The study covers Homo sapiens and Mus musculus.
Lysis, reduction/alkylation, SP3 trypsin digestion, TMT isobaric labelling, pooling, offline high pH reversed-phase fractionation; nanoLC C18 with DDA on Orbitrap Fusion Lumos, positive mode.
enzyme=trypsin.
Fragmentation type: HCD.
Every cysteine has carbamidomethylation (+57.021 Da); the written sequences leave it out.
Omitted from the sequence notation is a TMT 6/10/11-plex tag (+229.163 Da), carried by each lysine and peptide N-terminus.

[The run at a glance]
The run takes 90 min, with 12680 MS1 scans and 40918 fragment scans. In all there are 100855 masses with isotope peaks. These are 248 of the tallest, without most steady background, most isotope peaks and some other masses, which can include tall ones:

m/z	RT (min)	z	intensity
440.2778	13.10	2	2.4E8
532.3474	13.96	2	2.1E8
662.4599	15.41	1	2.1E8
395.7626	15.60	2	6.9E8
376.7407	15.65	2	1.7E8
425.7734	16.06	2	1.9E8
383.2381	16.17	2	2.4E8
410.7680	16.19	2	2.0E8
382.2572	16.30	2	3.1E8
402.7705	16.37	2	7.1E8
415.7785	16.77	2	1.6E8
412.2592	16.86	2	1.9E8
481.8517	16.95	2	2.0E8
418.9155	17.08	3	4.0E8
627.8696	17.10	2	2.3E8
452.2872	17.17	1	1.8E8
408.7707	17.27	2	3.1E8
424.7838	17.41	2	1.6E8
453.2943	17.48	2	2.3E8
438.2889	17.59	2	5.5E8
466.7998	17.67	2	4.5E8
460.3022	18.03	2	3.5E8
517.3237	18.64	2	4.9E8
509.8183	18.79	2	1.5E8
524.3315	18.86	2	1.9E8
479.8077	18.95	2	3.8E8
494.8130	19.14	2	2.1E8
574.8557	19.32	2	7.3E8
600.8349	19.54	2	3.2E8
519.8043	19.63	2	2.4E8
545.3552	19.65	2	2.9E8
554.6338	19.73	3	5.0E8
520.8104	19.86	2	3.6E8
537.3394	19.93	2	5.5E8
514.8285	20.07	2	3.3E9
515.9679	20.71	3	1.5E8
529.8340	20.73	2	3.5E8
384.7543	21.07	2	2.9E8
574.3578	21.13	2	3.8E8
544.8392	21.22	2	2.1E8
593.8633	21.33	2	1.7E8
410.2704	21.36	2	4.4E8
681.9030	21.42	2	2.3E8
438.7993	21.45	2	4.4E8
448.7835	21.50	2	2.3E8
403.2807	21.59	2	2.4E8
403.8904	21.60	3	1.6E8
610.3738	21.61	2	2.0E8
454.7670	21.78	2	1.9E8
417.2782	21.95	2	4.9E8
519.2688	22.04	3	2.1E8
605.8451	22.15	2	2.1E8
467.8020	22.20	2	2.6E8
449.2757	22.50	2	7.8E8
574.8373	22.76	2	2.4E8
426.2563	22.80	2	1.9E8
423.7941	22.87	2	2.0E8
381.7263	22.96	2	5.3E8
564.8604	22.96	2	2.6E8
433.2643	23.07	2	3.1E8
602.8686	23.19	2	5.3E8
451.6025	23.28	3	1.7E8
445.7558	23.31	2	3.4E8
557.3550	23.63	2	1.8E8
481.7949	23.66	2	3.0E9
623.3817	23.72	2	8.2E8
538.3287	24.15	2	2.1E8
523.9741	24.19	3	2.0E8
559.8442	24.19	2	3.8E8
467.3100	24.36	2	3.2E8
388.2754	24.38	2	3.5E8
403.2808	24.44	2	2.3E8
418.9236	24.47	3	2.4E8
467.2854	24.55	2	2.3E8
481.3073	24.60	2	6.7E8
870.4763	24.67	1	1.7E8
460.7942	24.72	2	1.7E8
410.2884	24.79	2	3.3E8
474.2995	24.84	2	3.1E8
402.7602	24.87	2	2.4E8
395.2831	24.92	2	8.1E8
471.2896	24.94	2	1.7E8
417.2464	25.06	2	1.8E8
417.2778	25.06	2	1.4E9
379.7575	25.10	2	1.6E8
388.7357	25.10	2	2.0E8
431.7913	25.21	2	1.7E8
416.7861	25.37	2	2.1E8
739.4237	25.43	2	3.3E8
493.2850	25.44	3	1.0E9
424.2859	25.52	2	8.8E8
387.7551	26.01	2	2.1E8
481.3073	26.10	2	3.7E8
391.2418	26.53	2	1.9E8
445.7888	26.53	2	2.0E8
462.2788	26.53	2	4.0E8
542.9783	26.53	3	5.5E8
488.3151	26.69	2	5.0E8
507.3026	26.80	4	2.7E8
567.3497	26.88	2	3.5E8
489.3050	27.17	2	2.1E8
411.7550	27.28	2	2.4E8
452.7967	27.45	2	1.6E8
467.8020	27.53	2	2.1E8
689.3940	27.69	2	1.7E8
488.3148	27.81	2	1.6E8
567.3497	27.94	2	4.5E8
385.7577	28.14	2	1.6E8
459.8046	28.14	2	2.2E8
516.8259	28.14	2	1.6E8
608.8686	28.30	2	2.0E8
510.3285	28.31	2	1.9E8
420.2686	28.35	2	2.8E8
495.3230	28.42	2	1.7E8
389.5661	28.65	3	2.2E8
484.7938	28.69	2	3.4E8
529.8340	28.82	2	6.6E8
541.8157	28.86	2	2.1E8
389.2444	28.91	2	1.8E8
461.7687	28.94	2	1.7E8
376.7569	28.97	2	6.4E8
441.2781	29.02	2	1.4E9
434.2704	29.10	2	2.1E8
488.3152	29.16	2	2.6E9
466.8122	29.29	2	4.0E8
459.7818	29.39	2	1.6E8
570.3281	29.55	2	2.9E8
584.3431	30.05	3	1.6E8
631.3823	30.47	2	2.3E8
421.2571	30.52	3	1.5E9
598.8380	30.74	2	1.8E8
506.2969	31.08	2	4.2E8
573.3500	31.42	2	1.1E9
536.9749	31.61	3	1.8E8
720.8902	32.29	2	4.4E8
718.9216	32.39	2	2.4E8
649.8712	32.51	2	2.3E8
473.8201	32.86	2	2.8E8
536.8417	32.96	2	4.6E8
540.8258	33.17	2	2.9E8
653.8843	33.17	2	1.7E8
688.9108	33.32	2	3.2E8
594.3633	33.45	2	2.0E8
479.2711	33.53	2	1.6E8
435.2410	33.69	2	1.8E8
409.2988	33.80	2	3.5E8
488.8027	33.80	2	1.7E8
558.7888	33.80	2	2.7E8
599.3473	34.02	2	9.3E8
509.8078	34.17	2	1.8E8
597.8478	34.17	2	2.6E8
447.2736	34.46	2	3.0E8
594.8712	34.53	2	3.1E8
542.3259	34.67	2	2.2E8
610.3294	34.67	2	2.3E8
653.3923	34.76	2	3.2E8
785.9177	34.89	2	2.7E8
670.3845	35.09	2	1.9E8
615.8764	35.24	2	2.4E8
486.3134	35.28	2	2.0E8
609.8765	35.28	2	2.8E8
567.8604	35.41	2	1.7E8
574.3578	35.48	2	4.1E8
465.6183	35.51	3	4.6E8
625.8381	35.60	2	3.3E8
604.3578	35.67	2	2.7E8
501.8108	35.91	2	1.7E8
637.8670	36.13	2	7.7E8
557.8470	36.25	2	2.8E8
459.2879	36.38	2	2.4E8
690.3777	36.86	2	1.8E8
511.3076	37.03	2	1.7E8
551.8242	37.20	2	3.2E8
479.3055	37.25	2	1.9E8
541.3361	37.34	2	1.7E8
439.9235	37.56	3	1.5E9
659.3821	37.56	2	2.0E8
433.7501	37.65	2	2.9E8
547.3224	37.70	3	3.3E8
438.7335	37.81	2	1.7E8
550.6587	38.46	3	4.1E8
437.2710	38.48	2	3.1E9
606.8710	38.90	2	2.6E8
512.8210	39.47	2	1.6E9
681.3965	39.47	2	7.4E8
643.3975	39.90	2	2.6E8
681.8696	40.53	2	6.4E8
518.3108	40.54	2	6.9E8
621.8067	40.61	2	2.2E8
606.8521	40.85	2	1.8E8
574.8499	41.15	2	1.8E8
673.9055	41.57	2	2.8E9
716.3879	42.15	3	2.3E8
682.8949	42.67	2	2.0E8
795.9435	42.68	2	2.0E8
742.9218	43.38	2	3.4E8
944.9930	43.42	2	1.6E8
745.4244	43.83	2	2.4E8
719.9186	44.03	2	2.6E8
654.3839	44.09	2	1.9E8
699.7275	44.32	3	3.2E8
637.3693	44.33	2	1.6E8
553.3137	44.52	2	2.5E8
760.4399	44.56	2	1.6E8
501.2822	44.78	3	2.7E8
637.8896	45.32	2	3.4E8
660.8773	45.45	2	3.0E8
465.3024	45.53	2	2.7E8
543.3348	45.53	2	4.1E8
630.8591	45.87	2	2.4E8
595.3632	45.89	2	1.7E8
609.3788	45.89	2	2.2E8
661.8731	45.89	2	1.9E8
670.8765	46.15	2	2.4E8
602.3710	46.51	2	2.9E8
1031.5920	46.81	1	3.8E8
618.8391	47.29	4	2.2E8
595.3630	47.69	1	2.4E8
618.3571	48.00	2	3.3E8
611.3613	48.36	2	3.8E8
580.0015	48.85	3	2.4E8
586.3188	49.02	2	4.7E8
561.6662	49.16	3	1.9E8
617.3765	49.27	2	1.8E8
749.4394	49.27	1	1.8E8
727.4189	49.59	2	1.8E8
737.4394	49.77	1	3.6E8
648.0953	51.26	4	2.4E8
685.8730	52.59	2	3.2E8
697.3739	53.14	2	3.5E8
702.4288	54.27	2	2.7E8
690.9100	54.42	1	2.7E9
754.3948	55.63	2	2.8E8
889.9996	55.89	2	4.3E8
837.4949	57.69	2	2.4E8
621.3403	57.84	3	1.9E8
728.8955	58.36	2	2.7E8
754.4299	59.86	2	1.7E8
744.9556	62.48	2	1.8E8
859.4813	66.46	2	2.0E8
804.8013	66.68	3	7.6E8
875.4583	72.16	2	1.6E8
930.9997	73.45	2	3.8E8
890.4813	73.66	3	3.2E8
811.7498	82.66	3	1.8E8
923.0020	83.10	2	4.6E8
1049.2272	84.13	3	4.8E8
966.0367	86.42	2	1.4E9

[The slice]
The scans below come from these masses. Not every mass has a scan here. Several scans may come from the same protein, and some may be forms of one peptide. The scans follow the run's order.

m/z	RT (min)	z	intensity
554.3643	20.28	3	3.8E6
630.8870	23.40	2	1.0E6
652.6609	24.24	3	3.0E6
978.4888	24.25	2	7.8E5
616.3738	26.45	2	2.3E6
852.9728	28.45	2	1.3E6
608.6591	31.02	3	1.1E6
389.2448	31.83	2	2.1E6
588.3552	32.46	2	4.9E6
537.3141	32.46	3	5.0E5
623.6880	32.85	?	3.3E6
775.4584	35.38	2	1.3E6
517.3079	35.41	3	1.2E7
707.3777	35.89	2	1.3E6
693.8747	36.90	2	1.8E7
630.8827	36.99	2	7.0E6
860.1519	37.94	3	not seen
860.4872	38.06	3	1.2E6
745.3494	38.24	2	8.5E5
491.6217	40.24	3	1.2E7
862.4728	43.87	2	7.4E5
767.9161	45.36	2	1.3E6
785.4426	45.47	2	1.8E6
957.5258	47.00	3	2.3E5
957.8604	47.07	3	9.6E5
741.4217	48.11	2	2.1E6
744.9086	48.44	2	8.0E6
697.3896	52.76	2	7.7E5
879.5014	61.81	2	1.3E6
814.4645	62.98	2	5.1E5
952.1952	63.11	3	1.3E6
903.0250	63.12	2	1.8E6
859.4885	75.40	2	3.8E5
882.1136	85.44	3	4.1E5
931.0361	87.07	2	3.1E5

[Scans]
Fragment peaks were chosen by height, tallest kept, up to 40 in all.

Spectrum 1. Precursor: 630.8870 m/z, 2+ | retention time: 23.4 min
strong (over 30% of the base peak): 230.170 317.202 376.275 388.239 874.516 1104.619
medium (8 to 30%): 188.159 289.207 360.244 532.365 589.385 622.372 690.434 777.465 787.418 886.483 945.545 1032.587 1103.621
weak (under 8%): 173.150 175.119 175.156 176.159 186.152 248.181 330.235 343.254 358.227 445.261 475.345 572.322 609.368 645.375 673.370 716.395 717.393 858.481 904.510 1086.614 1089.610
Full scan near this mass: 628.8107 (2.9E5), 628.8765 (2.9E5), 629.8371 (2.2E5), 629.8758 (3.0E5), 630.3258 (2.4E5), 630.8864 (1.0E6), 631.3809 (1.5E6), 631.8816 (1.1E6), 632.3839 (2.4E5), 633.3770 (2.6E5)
Peak assignments: nothing assigned
Top hit: none found
Seems to contain ions of: SAPSTGGVK (2+, m/z 631.38): y1 376.275, b2 388.239, y2 475.345, y3 532.365, b4 572.322, y4 589.385, b5 673.370, y5 690.434, y6 777.465, b7 787.418, y7 874.516, b8 886.483

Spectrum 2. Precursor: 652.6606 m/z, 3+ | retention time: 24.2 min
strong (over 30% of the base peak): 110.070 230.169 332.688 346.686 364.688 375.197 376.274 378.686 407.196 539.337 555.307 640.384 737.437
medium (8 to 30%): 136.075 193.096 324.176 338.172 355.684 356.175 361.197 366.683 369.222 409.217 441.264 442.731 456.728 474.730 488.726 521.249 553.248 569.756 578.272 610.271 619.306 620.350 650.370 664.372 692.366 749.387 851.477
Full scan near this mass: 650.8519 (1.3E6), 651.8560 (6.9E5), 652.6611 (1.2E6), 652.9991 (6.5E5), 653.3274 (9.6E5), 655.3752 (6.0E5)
Peak assignments:
737.437: y4
230.169: intact tag
539.337: y2
407.196: b5 2+
376.274: y1
555.307: b3-CH4SO
640.384: y3
378.686: b4 2+
110.070: imm H
619.306: b3
692.366: b4-CH4SO
851.477: y5
369.222: y4 2+
136.075: imm Y
749.387: b5-CH4SO
441.264: b2-CH4SO
553.248: b7 2+
488.726: b6 2+
610.271: b8 2+
Top hit: M[Oxidation]QNHGYENPTYK
Confidence: 99%

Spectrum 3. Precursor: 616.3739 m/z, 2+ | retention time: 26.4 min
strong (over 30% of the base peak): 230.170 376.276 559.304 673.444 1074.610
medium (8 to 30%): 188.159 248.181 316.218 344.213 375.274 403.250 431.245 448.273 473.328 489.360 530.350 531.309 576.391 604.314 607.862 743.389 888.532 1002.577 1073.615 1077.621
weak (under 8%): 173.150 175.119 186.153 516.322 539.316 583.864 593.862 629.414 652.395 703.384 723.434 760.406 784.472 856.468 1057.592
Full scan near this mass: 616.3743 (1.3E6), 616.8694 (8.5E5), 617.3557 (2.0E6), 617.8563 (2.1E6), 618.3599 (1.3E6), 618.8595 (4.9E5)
Peak assignments:
230.170: intact tag
673.444: y4
559.304: b3
376.276: y1
431.245: b2
344.213: b1
607.862: p-NH3 2+
531.309: a3
888.532: y6
489.360: y2
403.250: a2
316.218: a1
576.391: y3
743.389: b5
784.472: y5-NH3
856.468: b6
Top hit: NSQPSLK
Confidence: 99%

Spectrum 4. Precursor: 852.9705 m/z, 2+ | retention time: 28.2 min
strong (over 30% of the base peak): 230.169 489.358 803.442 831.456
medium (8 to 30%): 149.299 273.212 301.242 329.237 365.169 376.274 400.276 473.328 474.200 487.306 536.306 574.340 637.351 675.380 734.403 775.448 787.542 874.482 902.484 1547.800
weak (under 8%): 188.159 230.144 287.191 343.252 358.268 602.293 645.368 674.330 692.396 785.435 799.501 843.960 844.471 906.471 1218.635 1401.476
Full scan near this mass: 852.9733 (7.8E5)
Peak assignments:
230.169: intact tag
831.456: y5
803.442: b6
329.237: b1
874.482: b7
376.274: y1
734.403: y4
487.306: b3
301.242: a1
400.276: b2
675.380: b5
902.484: y6
536.306: y2
775.448: a6
574.340: b4
637.351: y3
785.435: b6-H2O
843.960: p-H2O 2+
1218.635: y9
Top hit: VASSTQAPPTCK
Confidence: 99%

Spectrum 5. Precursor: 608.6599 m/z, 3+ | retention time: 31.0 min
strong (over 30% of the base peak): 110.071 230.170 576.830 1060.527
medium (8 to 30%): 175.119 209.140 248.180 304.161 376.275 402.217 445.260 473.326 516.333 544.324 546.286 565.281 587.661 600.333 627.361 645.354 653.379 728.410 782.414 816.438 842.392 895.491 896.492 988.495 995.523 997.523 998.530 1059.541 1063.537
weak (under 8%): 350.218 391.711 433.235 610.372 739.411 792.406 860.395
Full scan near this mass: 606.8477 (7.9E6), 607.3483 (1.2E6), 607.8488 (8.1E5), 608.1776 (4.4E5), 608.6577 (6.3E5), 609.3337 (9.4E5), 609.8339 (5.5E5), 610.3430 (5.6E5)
Peak assignments:
230.170: intact tag
110.071: imm H
782.414: y6
304.161: y2
645.354: y5
544.324: b3
175.119: y1
728.410: b5-CH4SO
546.286: y4
445.260: b2
516.333: a3
896.492: y7 M+1
627.361: b4-CH4SO
895.491: y7
391.711: y6 2+
350.218: internal LHV
792.406: b5
Top hit: SQVM[Oxidation]THLHVIEER
Confidence: 99%

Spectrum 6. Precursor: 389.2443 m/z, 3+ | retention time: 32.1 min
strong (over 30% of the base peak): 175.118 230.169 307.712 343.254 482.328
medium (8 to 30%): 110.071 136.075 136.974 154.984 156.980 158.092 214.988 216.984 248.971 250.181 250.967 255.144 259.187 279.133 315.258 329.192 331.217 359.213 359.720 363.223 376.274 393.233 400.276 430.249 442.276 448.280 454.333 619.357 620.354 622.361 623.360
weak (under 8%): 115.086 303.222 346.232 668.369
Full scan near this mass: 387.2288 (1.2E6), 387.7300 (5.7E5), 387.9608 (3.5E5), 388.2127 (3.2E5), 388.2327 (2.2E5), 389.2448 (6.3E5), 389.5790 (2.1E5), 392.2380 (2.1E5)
Peak assignments: nothing assigned
Top hit: unknown

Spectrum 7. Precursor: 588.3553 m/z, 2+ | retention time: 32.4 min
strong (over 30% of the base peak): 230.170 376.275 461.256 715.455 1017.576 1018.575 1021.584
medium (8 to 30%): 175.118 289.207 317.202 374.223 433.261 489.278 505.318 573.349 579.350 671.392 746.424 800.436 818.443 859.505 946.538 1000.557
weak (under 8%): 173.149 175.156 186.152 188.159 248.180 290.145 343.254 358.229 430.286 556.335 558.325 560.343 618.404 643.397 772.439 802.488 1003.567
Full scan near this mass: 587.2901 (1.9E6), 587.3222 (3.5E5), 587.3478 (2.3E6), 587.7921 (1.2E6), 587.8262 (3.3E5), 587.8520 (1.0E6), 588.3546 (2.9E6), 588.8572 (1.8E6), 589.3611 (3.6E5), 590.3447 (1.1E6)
Peak assignments:
230.170: intact tag
376.275: y1
715.455: y4
461.256: b3
317.202: b1
579.350: p-H2O 2+
433.261: a3
800.436: b6
505.318: y2
859.505: y6
671.392: b5
374.223: b2
289.207: a1
643.397: a5
802.488: y5
772.439: a6
358.229: y4 2+
618.404: y3
Top hit: SGSPLEK
Confidence: 99%

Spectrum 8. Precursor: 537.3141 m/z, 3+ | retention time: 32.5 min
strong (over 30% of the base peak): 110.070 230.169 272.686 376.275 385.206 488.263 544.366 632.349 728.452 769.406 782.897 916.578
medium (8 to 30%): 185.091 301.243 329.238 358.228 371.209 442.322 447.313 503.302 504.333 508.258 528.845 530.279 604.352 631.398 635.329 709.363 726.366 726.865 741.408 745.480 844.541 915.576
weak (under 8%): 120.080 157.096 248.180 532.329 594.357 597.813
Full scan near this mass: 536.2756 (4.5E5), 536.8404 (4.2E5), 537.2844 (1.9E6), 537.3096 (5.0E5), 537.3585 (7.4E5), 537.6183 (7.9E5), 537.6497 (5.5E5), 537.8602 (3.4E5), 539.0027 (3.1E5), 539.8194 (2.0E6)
Peak assignments:
632.349: b4
230.169: intact tag
544.366: y3
385.206: b5 2+
728.452: y5
769.406: b5
376.275: y1
110.070: imm H
272.686: y3 2+
631.398: y4
447.313: y2
741.408: a5
503.302: b3
604.352: a4
185.091: internal PS
157.096: internal PS-CO
Top hit: TATEHIPSPAK
Confidence: 99%

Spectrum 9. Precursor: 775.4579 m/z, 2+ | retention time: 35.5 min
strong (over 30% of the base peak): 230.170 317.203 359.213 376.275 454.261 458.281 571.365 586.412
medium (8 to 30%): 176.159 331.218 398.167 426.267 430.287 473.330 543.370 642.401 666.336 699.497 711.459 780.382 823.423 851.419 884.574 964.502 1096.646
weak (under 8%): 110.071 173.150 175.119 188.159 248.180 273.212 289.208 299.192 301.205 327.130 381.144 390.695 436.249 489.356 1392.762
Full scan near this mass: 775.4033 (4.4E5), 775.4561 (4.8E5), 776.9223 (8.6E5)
Peak assignments:
586.412: y3
230.170: intact tag
376.275: y1
317.203: b1
454.261: b2
426.267: a2
851.419: b6
964.502: b7
398.167: internal PDNA
666.336: b4
780.382: b5
823.423: a6
1096.646: y8
699.497: y4
884.574: y6
110.071: imm H
436.249: b2-H2O
489.356: y2
289.208: a1
390.695: b5 2+
327.130: internal PDN
Top hit: SHPDNAIPIK
Confidence: 99%

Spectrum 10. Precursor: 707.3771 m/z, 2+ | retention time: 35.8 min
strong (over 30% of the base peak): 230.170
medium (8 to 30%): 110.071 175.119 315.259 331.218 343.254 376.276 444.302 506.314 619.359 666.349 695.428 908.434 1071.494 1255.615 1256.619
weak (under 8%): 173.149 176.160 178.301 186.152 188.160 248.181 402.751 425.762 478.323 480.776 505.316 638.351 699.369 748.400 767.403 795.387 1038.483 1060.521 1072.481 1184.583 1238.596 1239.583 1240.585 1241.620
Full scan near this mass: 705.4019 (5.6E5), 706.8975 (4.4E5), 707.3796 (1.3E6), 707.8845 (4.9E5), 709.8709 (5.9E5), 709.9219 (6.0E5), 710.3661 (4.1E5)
Peak assignments:
230.170: intact tag
343.254: b1
376.276: y1
315.259: a1
1071.494: y6
619.359: y3
506.314: b2
908.434: y5
666.349: b3
795.387: b4
505.316: y2
1038.483: b6
748.400: y4
478.323: a2
638.351: a3
Top hit: LYCENEK
Confidence: 99%

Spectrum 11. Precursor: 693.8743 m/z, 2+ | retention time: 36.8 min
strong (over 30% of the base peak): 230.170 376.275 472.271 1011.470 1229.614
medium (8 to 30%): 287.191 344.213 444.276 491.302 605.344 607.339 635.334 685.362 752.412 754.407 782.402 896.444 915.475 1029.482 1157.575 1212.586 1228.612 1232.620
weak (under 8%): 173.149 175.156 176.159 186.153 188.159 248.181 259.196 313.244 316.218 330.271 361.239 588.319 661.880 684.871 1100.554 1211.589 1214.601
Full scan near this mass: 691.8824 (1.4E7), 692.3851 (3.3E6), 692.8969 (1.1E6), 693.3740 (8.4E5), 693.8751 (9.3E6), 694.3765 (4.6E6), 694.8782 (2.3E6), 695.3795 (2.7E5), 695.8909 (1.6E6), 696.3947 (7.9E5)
Peak assignments:
230.170: intact tag
376.275: y1
472.271: b3
1011.470: b7
635.334: b4
607.339: a4
605.344: y3
444.276: a3
752.412: y4
782.402: b5
344.213: b2
491.302: y2
896.444: b6
685.362: p-NH3 2+
287.191: b1
754.407: a5
915.475: y5
316.218: a2
259.196: a1
1100.554: y7
588.319: y3-NH3
684.871: p-H2O 2+
Top hit: GGQYFNDK
Confidence: 99%

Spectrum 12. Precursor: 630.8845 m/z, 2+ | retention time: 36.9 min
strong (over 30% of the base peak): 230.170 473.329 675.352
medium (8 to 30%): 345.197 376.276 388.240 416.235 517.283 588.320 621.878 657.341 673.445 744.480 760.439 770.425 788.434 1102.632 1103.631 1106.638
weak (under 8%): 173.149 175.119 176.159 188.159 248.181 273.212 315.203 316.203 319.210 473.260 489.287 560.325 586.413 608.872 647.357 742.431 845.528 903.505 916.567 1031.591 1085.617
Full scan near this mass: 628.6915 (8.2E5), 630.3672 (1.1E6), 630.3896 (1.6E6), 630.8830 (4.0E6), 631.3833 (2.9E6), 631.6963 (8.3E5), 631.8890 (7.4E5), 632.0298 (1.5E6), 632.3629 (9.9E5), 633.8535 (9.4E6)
Peak assignments:
473.329: y2
230.170: intact tag
675.352: b5
345.197: b1
788.434: b6
588.320: b4
517.283: b3
376.276: y1
416.235: b2
770.425: b6-H2O
657.341: b5-H2O
673.445: y4
621.878: p-H2O 2+
388.240: a2
760.439: a6
744.480: y5
586.413: y3
845.528: y6
916.567: y7
647.357: a5
489.287: a3
560.325: a4
Top hit: DATASLPK
Confidence: 99%

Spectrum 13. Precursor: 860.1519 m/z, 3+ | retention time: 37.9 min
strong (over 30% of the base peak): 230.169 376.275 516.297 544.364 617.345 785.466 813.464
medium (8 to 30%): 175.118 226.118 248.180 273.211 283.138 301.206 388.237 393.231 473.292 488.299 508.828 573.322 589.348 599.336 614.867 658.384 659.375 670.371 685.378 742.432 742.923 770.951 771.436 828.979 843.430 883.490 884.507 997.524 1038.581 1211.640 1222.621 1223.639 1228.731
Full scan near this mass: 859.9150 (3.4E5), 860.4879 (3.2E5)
Peak assignments:
544.364: y3
230.169: intact tag
617.345: b4
813.464: b6
516.297: b3
376.275: y1
785.466: a6
301.206: b1
226.118: internal PQ
589.348: a4
883.490: y13 2+
508.828: y5 2+
473.292: internal DK
614.867: y7 2+
388.237: b2
599.336: b4-H2O
742.432: y10 2+
1228.731: y7
1038.581: b8
283.138: internal PQG
488.299: a3
658.384: y8 2+
273.211: a1
Top hit: ASQTPVPQGPASPDKDPAK
Confidence: 99%

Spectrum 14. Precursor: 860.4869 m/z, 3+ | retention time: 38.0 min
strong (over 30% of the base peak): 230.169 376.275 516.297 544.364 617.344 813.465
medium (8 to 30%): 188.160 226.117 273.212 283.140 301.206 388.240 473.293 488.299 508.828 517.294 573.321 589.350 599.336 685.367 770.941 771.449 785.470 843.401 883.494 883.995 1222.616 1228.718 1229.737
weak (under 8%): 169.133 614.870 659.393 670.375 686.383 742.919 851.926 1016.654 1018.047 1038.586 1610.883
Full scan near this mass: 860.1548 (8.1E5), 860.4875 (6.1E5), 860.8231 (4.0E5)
Peak assignments:
544.364: y3
230.169: intact tag
617.344: b4
516.297: b3
813.465: b6
376.275: y1
785.470: a6
508.828: y5 2+
883.995: y13 2+ M+1
301.206: b1
388.240: b2
589.350: a4
273.212: a1
283.140: internal PQG
599.336: b4-H2O
685.367: internal PDKD
473.293: internal DK
488.299: a3
883.494: y13 2+
1228.718: y7
771.449: y11 2+ M+1
226.117: internal PQ
770.941: y11 2+
1016.654: y5
659.393: y4
1038.586: b8
614.870: y7 2+
1018.047: b16 2+
Top hit: ASQTPVPQGPASPDKDPAK via the M+1 peak
Confidence: 99%

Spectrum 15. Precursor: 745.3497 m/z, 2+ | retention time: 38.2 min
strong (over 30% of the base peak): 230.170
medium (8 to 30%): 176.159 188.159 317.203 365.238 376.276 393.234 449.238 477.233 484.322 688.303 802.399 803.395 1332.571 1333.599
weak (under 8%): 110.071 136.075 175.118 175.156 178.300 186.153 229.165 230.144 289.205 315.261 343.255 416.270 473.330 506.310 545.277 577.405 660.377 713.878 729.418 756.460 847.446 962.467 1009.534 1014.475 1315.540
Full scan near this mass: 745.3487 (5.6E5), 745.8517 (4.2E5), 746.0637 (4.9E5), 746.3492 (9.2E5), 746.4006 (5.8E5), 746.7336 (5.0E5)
Peak assignments: nothing assigned
Top hit: no confident match

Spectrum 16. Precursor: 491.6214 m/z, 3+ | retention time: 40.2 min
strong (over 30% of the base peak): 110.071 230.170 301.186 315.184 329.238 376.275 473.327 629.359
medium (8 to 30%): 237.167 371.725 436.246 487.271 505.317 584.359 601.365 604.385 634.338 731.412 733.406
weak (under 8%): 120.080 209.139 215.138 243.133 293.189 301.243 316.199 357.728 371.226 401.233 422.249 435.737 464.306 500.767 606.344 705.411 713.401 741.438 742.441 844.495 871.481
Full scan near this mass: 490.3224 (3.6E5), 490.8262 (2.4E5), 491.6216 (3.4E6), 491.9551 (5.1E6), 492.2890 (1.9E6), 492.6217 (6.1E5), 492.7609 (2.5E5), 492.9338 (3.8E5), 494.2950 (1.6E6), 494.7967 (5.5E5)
Peak assignments:
473.327: y2
629.359: b3
315.184: b3 2+
110.071: imm H
376.275: y1
230.170: intact tag
329.238: b1
731.412: y4
436.246: b5 2+
601.365: a3
584.359: y3-H2O
237.167: y2 2+
371.725: b4 2+
713.401: y4-H2O
464.306: a2
243.133: internal LE
301.243: a1
215.138: internal LE-CO
500.767: b6 2+
844.495: y5
742.441: b4
871.481: b5
Top hit: VYHLEEPK
Confidence: 99%

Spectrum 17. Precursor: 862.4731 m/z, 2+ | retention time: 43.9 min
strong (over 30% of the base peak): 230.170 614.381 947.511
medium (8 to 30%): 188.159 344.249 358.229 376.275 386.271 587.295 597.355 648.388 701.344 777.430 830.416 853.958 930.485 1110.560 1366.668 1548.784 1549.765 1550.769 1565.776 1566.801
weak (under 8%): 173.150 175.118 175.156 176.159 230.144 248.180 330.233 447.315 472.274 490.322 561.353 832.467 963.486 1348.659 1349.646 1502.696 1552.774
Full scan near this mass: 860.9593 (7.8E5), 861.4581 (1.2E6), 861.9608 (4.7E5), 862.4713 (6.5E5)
Peak assignments:
230.170: intact tag
947.511: b6
614.381: b3
853.958: p-NH3 2+
376.275: y1
777.430: y5
930.485: b6-NH3
386.271: b1
597.355: b3-NH3
1110.560: y8
648.388: y4
561.353: y3
1348.659: b10
490.322: y2
963.486: y7
Top hit: RLDFADESANK
Confidence: 99%

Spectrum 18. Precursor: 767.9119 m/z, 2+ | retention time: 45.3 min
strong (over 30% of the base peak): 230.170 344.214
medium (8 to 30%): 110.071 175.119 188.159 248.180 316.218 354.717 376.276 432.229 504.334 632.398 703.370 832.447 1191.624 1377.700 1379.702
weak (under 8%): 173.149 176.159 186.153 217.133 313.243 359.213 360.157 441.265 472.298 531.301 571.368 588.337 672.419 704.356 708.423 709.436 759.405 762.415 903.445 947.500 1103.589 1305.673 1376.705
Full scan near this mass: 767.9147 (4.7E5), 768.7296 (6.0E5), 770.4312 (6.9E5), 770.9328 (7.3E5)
Peak assignments:
230.170: intact tag
344.214: b1
376.276: y1
316.218: a1
504.334: y2
1191.624: y8
703.370: b4
632.398: y3
947.500: y6
759.405: p-NH3 2+
360.157: internal PFD
441.265: b2
588.337: b3
903.445: b6
Top hit: NPFDEAQQK
Confidence: 90%

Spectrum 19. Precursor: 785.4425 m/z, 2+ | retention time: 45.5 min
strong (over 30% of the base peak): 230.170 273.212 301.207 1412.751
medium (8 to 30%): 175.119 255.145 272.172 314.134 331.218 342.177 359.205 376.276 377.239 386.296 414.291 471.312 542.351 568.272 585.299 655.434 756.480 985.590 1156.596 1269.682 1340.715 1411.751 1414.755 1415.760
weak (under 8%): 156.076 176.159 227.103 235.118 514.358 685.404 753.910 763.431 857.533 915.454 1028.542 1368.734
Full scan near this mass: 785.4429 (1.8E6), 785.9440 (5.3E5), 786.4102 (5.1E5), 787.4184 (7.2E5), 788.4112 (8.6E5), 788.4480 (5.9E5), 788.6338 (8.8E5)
Peak assignments:
230.170: intact tag
301.207: b1
273.212: a1
542.351: b4
359.205: y3
655.434: b5
255.145: y2-NH3
1156.596: y11
414.291: b2
272.172: y2
1269.682: y12
471.312: b3
585.299: y5
985.590: b8
175.119: y1
756.480: b6
568.272: y5-NH3
314.134: internal PES
386.296: a2
342.177: y3-NH3
227.103: internal PE
915.454: y8
857.533: b7
1028.542: y9
514.358: a4
Top hit: AIGALTTQPESPR
Confidence: 99%

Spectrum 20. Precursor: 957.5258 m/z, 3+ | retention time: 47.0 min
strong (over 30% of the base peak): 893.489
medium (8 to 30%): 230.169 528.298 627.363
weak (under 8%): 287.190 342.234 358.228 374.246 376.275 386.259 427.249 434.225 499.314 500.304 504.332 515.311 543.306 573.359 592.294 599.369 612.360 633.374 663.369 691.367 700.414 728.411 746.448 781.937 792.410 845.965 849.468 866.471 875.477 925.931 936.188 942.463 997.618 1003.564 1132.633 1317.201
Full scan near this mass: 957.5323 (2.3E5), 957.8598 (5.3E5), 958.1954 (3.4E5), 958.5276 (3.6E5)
Peak assignments:
230.169: intact tag
543.306: b3
504.332: y2
633.374: y3
612.360: b7 2+
376.275: y1
499.314: b5 2+
358.228: b1
1003.564: y6
997.618: b5
515.311: a3
936.188: p-CH4SO 3+
Top hit: QGQPKPEM[Oxidation]QQQLEQLEQK
Confidence: 99%

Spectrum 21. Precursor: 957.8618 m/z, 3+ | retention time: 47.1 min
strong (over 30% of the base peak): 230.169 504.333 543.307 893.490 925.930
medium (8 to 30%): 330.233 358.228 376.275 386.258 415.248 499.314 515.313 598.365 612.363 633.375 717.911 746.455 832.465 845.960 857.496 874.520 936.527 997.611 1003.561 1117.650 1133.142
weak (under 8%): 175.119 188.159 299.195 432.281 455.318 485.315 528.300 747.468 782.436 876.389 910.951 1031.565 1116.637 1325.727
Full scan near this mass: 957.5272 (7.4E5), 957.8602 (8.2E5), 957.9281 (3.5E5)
Peak assignments:
230.169: intact tag
543.307: b3
504.333: y2
376.275: y1
633.375: y3
746.455: y4
358.228: b1
499.314: b5 2+
515.313: a3
612.363: b7 2+
997.611: b5
874.520: y5
415.248: b2
1003.561: y6
330.233: a1
1117.650: y7 M+1
857.496: y5-NH3
1116.637: y7
455.318: internal PK
Top hit: QGQPKPEM[Oxidation]QQQLEQLEQK via the M+1 peak
Confidence: 98%

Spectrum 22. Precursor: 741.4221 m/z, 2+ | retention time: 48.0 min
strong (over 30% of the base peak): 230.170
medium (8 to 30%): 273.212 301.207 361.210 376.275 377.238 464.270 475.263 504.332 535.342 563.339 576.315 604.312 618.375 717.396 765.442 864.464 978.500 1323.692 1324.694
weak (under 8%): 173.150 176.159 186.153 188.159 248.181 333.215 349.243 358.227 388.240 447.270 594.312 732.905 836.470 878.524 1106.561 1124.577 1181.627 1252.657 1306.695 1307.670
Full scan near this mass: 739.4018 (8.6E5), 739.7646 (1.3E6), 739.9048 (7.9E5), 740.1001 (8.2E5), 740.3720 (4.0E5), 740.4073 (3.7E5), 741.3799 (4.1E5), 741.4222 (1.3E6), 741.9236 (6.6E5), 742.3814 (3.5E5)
Peak assignments:
230.170: intact tag
604.312: b4
376.275: y1
717.396: b5
618.375: y3
301.207: b1
273.212: a1
576.315: a4
864.464: b6
475.263: b3
504.332: y2
765.442: y4
978.500: b7
388.240: b2
878.524: y5
732.905: p-NH3 2+
1181.627: y8
1106.561: b8
836.470: a6
447.270: a3
Top hit: ASSELFNQK
Confidence: 99%

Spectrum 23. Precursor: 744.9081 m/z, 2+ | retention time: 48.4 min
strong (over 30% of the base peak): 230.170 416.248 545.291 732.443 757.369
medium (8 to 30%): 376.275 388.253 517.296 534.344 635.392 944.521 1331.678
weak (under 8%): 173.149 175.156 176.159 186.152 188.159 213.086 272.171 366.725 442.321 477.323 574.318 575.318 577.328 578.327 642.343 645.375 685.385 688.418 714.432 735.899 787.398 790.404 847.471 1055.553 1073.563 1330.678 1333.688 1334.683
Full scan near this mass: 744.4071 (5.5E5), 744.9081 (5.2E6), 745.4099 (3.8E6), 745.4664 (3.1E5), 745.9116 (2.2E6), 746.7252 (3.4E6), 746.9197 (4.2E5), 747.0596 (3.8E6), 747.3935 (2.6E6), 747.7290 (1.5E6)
Peak assignments:
732.443: y5
230.170: intact tag
545.291: b2
757.369: b4
416.248: b1
944.521: y7
517.296: a2
376.275: y1
388.253: a1
534.344: y3
635.392: y4
714.432: y5-H2O
477.323: y2
1073.563: y8
847.471: y6
1055.553: y8-H2O
735.899: p-H2O 2+
213.086: internal PD
366.725: y5 2+
642.343: b3
Top hit: WEPDPTGTK
Confidence: 99%

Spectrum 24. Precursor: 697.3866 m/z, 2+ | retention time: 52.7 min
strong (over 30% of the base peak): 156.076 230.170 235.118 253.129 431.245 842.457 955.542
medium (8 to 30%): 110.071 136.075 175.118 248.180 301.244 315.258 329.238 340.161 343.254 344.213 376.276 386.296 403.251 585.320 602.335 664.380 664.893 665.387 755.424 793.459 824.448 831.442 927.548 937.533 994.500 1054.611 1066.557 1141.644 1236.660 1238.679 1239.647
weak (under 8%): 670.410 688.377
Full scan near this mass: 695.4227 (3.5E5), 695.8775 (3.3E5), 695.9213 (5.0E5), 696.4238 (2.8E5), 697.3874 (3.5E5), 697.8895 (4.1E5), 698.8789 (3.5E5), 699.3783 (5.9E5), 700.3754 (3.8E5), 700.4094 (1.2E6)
Peak assignments:
230.170: intact tag
156.076: y1
253.129: y2
235.118: y2-H2O
842.457: b7
955.542: b8
431.245: b2
110.071: imm H
1054.611: b9
824.448: b7-H2O
344.213: b1
585.320: b4
927.548: a8
755.424: b6
1141.644: b10
403.251: a2
340.161: y3
937.533: b8-H2O
688.377: p-H2O 2+
Top hit: NSPGLGSLVSPH
Confidence: 99%

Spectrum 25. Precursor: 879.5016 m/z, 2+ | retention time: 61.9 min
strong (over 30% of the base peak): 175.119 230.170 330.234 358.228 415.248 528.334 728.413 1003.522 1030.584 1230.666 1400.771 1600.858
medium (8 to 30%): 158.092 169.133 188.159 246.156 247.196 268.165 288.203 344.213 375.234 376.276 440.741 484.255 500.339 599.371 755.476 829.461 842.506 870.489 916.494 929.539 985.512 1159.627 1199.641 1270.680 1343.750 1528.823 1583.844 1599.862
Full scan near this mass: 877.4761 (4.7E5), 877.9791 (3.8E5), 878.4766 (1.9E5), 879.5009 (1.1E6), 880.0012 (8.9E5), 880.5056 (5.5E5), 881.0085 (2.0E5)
Peak assignments:
230.170: intact tag
358.228: b1
415.248: b2
1400.771: y14
175.119: y1
528.334: b3
1230.666: y12
330.234: a1
1003.522: b8
1030.584: y10
728.413: b5
500.339: a3
599.371: b4
985.512: b8-H2O
755.476: y7
1159.627: y11
268.165: internal PVA
870.489: p-H2O 2+
829.461: b6
1270.680: b11
929.539: y9
916.494: b7
375.234: y3
1199.641: b10
158.092: y1-NH3
288.203: y2
1343.750: y13
842.506: y8
Top hit: QGLAETSSPVAISLR
Confidence: 99%

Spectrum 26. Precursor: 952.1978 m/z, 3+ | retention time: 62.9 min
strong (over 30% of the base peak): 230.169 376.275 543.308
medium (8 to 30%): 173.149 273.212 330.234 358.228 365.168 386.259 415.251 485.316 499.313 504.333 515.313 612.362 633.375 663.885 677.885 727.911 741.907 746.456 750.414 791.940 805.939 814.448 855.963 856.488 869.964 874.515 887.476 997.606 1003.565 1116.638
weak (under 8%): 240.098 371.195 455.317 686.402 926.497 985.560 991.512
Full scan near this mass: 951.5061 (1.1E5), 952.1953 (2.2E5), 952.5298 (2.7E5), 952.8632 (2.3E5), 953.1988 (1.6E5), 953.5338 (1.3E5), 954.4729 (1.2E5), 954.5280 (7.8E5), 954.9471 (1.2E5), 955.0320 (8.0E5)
Against scan 20, the neutral mass is about 15.98 Da lighter. The peaks in common include scan 20's b3, b5, b5 2+, b7 2+, y1, y2, y3 and y6.
Peak assignments:
230.169: intact tag
543.308: b3
376.275: y1
633.375: y3
504.333: y2
612.362: b7 2+
869.964: b11 2+
1003.565: y6
805.939: b10 2+
499.313: b5 2+
358.228: b1
746.456: y4
874.515: y5
997.606: b5
515.313: a3
741.907: b9 2+
1116.638: y7
415.251: b2
330.234: a1
677.885: b8 2+
985.560: y6-H2O
926.497: b12 2+
455.317: internal PK
Top hit: QGQPKPEMQQQLEQLEQK
Confidence: 99%

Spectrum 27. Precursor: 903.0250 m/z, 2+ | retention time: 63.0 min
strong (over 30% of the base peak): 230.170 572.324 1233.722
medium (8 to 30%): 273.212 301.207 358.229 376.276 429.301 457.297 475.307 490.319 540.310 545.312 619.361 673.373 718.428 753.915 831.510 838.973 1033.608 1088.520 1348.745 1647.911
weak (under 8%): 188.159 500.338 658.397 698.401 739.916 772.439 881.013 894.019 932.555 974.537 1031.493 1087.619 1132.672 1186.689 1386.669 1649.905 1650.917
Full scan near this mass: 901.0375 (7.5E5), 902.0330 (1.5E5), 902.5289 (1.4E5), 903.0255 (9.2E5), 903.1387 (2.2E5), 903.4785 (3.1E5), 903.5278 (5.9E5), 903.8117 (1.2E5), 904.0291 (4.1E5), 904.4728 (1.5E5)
Peak assignments:
572.324: b4
230.170: intact tag
1233.722: y9
358.229: b2
490.319: y2
457.297: b3
429.301: a3
376.276: y1
301.207: b1
619.361: y3
718.428: y4
273.212: a1
1348.745: y10
673.373: b5
1033.608: y7
831.510: y5
1087.619: b9
894.019: p-H2O 2+
932.555: y6
772.439: b6
1186.689: b10
974.537: b8
1132.672: y8
Top hit: AGVN[Deamidated]TVTTLVENK
Confidence: 99%

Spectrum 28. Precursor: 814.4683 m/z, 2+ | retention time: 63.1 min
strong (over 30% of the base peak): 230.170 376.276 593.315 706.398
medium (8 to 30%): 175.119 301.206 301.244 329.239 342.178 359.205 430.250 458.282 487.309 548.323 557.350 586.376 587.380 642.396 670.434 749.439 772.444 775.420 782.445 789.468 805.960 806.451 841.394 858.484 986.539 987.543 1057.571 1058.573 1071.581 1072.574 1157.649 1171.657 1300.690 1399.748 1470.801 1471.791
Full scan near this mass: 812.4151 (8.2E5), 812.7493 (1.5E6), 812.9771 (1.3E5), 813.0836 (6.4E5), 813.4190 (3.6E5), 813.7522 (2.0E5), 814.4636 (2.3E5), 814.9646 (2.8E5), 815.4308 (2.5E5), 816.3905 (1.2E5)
Peak assignments:
230.170: intact tag
458.282: b2
642.396: y6
175.119: y1
557.350: b3
329.239: b1
342.178: y3-NH3
359.205: y3
301.244: a1
986.539: b7
670.434: b4
1057.571: b8
1071.581: y10
805.960: p-NH3 2+
Top hit: VEVLNSDAVLPSR
Confidence: 99%

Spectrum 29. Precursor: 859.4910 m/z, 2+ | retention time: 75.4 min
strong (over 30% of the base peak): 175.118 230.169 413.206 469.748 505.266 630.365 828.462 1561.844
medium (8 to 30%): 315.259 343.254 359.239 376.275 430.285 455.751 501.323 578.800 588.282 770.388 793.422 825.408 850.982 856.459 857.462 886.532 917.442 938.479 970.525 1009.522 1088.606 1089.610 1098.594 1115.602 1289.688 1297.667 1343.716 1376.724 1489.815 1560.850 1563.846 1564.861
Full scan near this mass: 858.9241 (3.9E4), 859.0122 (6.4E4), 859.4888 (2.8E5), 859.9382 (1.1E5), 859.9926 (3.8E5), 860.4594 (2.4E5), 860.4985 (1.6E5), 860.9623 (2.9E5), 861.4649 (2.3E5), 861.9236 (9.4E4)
Peak assignments:
828.462: a6
230.169: intact tag
630.365: b4
175.118: y1
359.239: y3
343.254: b1
315.259: a1
1088.606: y9
430.285: b2
856.459: b6
501.323: b3
Top hit: LSAEPELQYVALR
Confidence: 99%

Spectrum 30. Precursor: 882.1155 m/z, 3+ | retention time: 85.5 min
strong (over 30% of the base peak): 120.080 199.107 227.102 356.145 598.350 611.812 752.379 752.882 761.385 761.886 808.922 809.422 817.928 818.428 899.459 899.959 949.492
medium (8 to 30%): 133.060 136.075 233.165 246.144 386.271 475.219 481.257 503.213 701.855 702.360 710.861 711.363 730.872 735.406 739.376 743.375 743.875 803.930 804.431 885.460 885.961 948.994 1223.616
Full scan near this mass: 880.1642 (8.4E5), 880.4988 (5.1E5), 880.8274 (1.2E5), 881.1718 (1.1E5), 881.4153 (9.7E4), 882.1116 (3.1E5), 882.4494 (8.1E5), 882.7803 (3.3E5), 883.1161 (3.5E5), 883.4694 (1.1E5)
Peak assignments: nothing assigned
Top hit: unknown

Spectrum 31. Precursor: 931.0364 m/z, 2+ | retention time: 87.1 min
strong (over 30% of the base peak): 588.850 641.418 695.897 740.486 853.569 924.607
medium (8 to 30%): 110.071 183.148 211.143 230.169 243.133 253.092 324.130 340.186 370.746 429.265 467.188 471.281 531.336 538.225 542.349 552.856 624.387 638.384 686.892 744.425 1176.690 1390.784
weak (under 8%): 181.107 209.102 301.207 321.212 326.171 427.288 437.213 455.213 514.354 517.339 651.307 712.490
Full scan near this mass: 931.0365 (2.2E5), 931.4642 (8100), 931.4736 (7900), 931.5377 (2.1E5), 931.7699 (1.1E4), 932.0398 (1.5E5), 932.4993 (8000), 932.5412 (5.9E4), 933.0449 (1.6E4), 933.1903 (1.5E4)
Peak assignments:
695.897: b11 2+
588.850: b9 2+
740.486: b5
641.418: b4
853.569: b6
924.607: b7
542.349: b3
467.188: internal HDVD
183.148: internal PI-CO
110.071: imm H
253.092: internal HD
243.133: y2-H2O
531.336: b8 2+
211.143: internal PI
638.384: b10 2+
324.130: internal AHD
686.892: b11-H2O 2+
429.265: b2
340.186: internal PIE
744.425: b12 2+
230.169: intact tag
1176.690: b9
1390.784: b11
624.387: b4-NH3
471.281: y4
301.207: b1
437.213: internal IAHD
209.102: internal AH
514.354: a3
712.490: a5
326.171: internal DPI
455.213: internal DPIE
181.107: internal AH-CO
Top hit: AQLVVIAHDVDPIEL
Confidence: 99%

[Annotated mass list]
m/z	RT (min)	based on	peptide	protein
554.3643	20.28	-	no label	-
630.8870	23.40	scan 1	no label	-
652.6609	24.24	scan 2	M[Oxidation]QNHGYENPTYK	Aplp2
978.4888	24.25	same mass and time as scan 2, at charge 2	M[Oxidation]QNHGYENPTYK	Aplp2
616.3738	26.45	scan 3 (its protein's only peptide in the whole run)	NSQPSLK	Mtdh (rests on one peptide)
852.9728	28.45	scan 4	VASSTQAPPTCK	Rnf214
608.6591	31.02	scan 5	SQVM[Oxidation]THLHVIEER	Aplp2
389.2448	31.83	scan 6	no label	-
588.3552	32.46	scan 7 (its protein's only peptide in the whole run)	SGSPLEK	Eif4enif1 (rests on one peptide)
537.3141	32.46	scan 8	TATEHIPSPAK	Hmgcs1
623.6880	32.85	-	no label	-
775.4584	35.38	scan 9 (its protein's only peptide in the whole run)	SHPDNAIPIK	Ctdnep1 (rests on one peptide)
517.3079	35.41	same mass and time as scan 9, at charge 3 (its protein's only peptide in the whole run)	SHPDNAIPIK	Ctdnep1 (rests on one peptide)
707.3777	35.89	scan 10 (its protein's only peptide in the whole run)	LYCENEK	Iars2 (rests on one peptide)
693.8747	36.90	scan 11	GGQYFNDK	Sv2a
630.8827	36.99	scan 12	DATASLPK	Pcm1
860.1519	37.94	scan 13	ASQTPVPQGPASPDKDPAK	a variant or close relative of Zfhx3
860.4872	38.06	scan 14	ASQTPVPQGPASPDKDPAK via the M+1 peak	a variant or close relative of Zfhx3
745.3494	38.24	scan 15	no label	-
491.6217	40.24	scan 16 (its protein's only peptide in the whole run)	VYHLEEPK	Riox1 (rests on one peptide)
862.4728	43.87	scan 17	RLDFADESANK	Zfhx3
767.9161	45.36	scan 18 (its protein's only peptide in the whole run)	NPFDEAQQK	Riox2 (rests on one peptide)
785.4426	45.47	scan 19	AIGALTTQPESPR	Sv2a
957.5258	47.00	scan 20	QGQPKPEM[Oxidation]QQQLEQLEQK	Zfhx3
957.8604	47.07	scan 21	QGQPKPEM[Oxidation]QQQLEQLEQK via the M+1 peak	Zfhx3
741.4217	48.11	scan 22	ASSELFNQK	Hmgcs1
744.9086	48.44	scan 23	WEPDPTGTK	Aplp2
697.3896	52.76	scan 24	NSPGLGSLVSPH	Rnf214
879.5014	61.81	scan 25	QGLAETSSPVAISLR	Pcm1
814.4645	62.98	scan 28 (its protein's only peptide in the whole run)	VEVLNSDAVLPSR	L3mbtl2 (rests on one peptide)
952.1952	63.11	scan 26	QGQPKPEMQQQLEQLEQK	Zfhx3
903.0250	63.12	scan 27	AGVN[Deamidated]TVTTLVENK	Rpl7a
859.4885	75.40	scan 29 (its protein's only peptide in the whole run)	LSAEPELQYVALR	Ap1b1 (rests on one peptide)
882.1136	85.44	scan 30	no label	-
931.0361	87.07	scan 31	AQLVVIAHDVDPIEL	Rpl7a

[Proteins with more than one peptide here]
- Scans 2, 5 and 23: 3 peptides of Amyloid beta precursor like protein 2 (Aplp2, Q06335). These scans cover residues 70-78, 471-483 and 689-700 of its 707 residues.
- Scans 4 and 24: 2 peptides of RING finger protein 214 (Rnf214, Q8BFU3). These scans cover residues 510-521 and 610-621 of its 668 residues.
- Scans 8 and 22: 2 peptides of Hydroxymethylglutaryl-CoA synthase, cytoplasmic (Hmgcs1, Q8JZK9). These scans cover residues 322-330 and 488-498 of its 520 residues.
- Scans 11 and 19: 2 peptides of Synaptic vesicle glycoprotein 2A (Sv2a, Q9JIS5). These scans cover residues 347-359 and 508-515 of its 742 residues.
- Scans 12 and 25: 2 peptides of Pericentriolar material 1 protein (Pcm1, Q9R0L6). These scans cover residues 155-162 and 852-866 of its 2025 residues.
- Scans 13, 14, 17, 20, 21 and 26: 3 peptides of Zinc finger homeobox protein 3 (Zfhx3, Q61329) or of its close relatives.
- Scans 27 and 31: 2 peptides of Large ribosomal subunit protein eL8 (Rpl7a, P12970). These scans cover residues 138-150 and 152-166 of its 266 residues.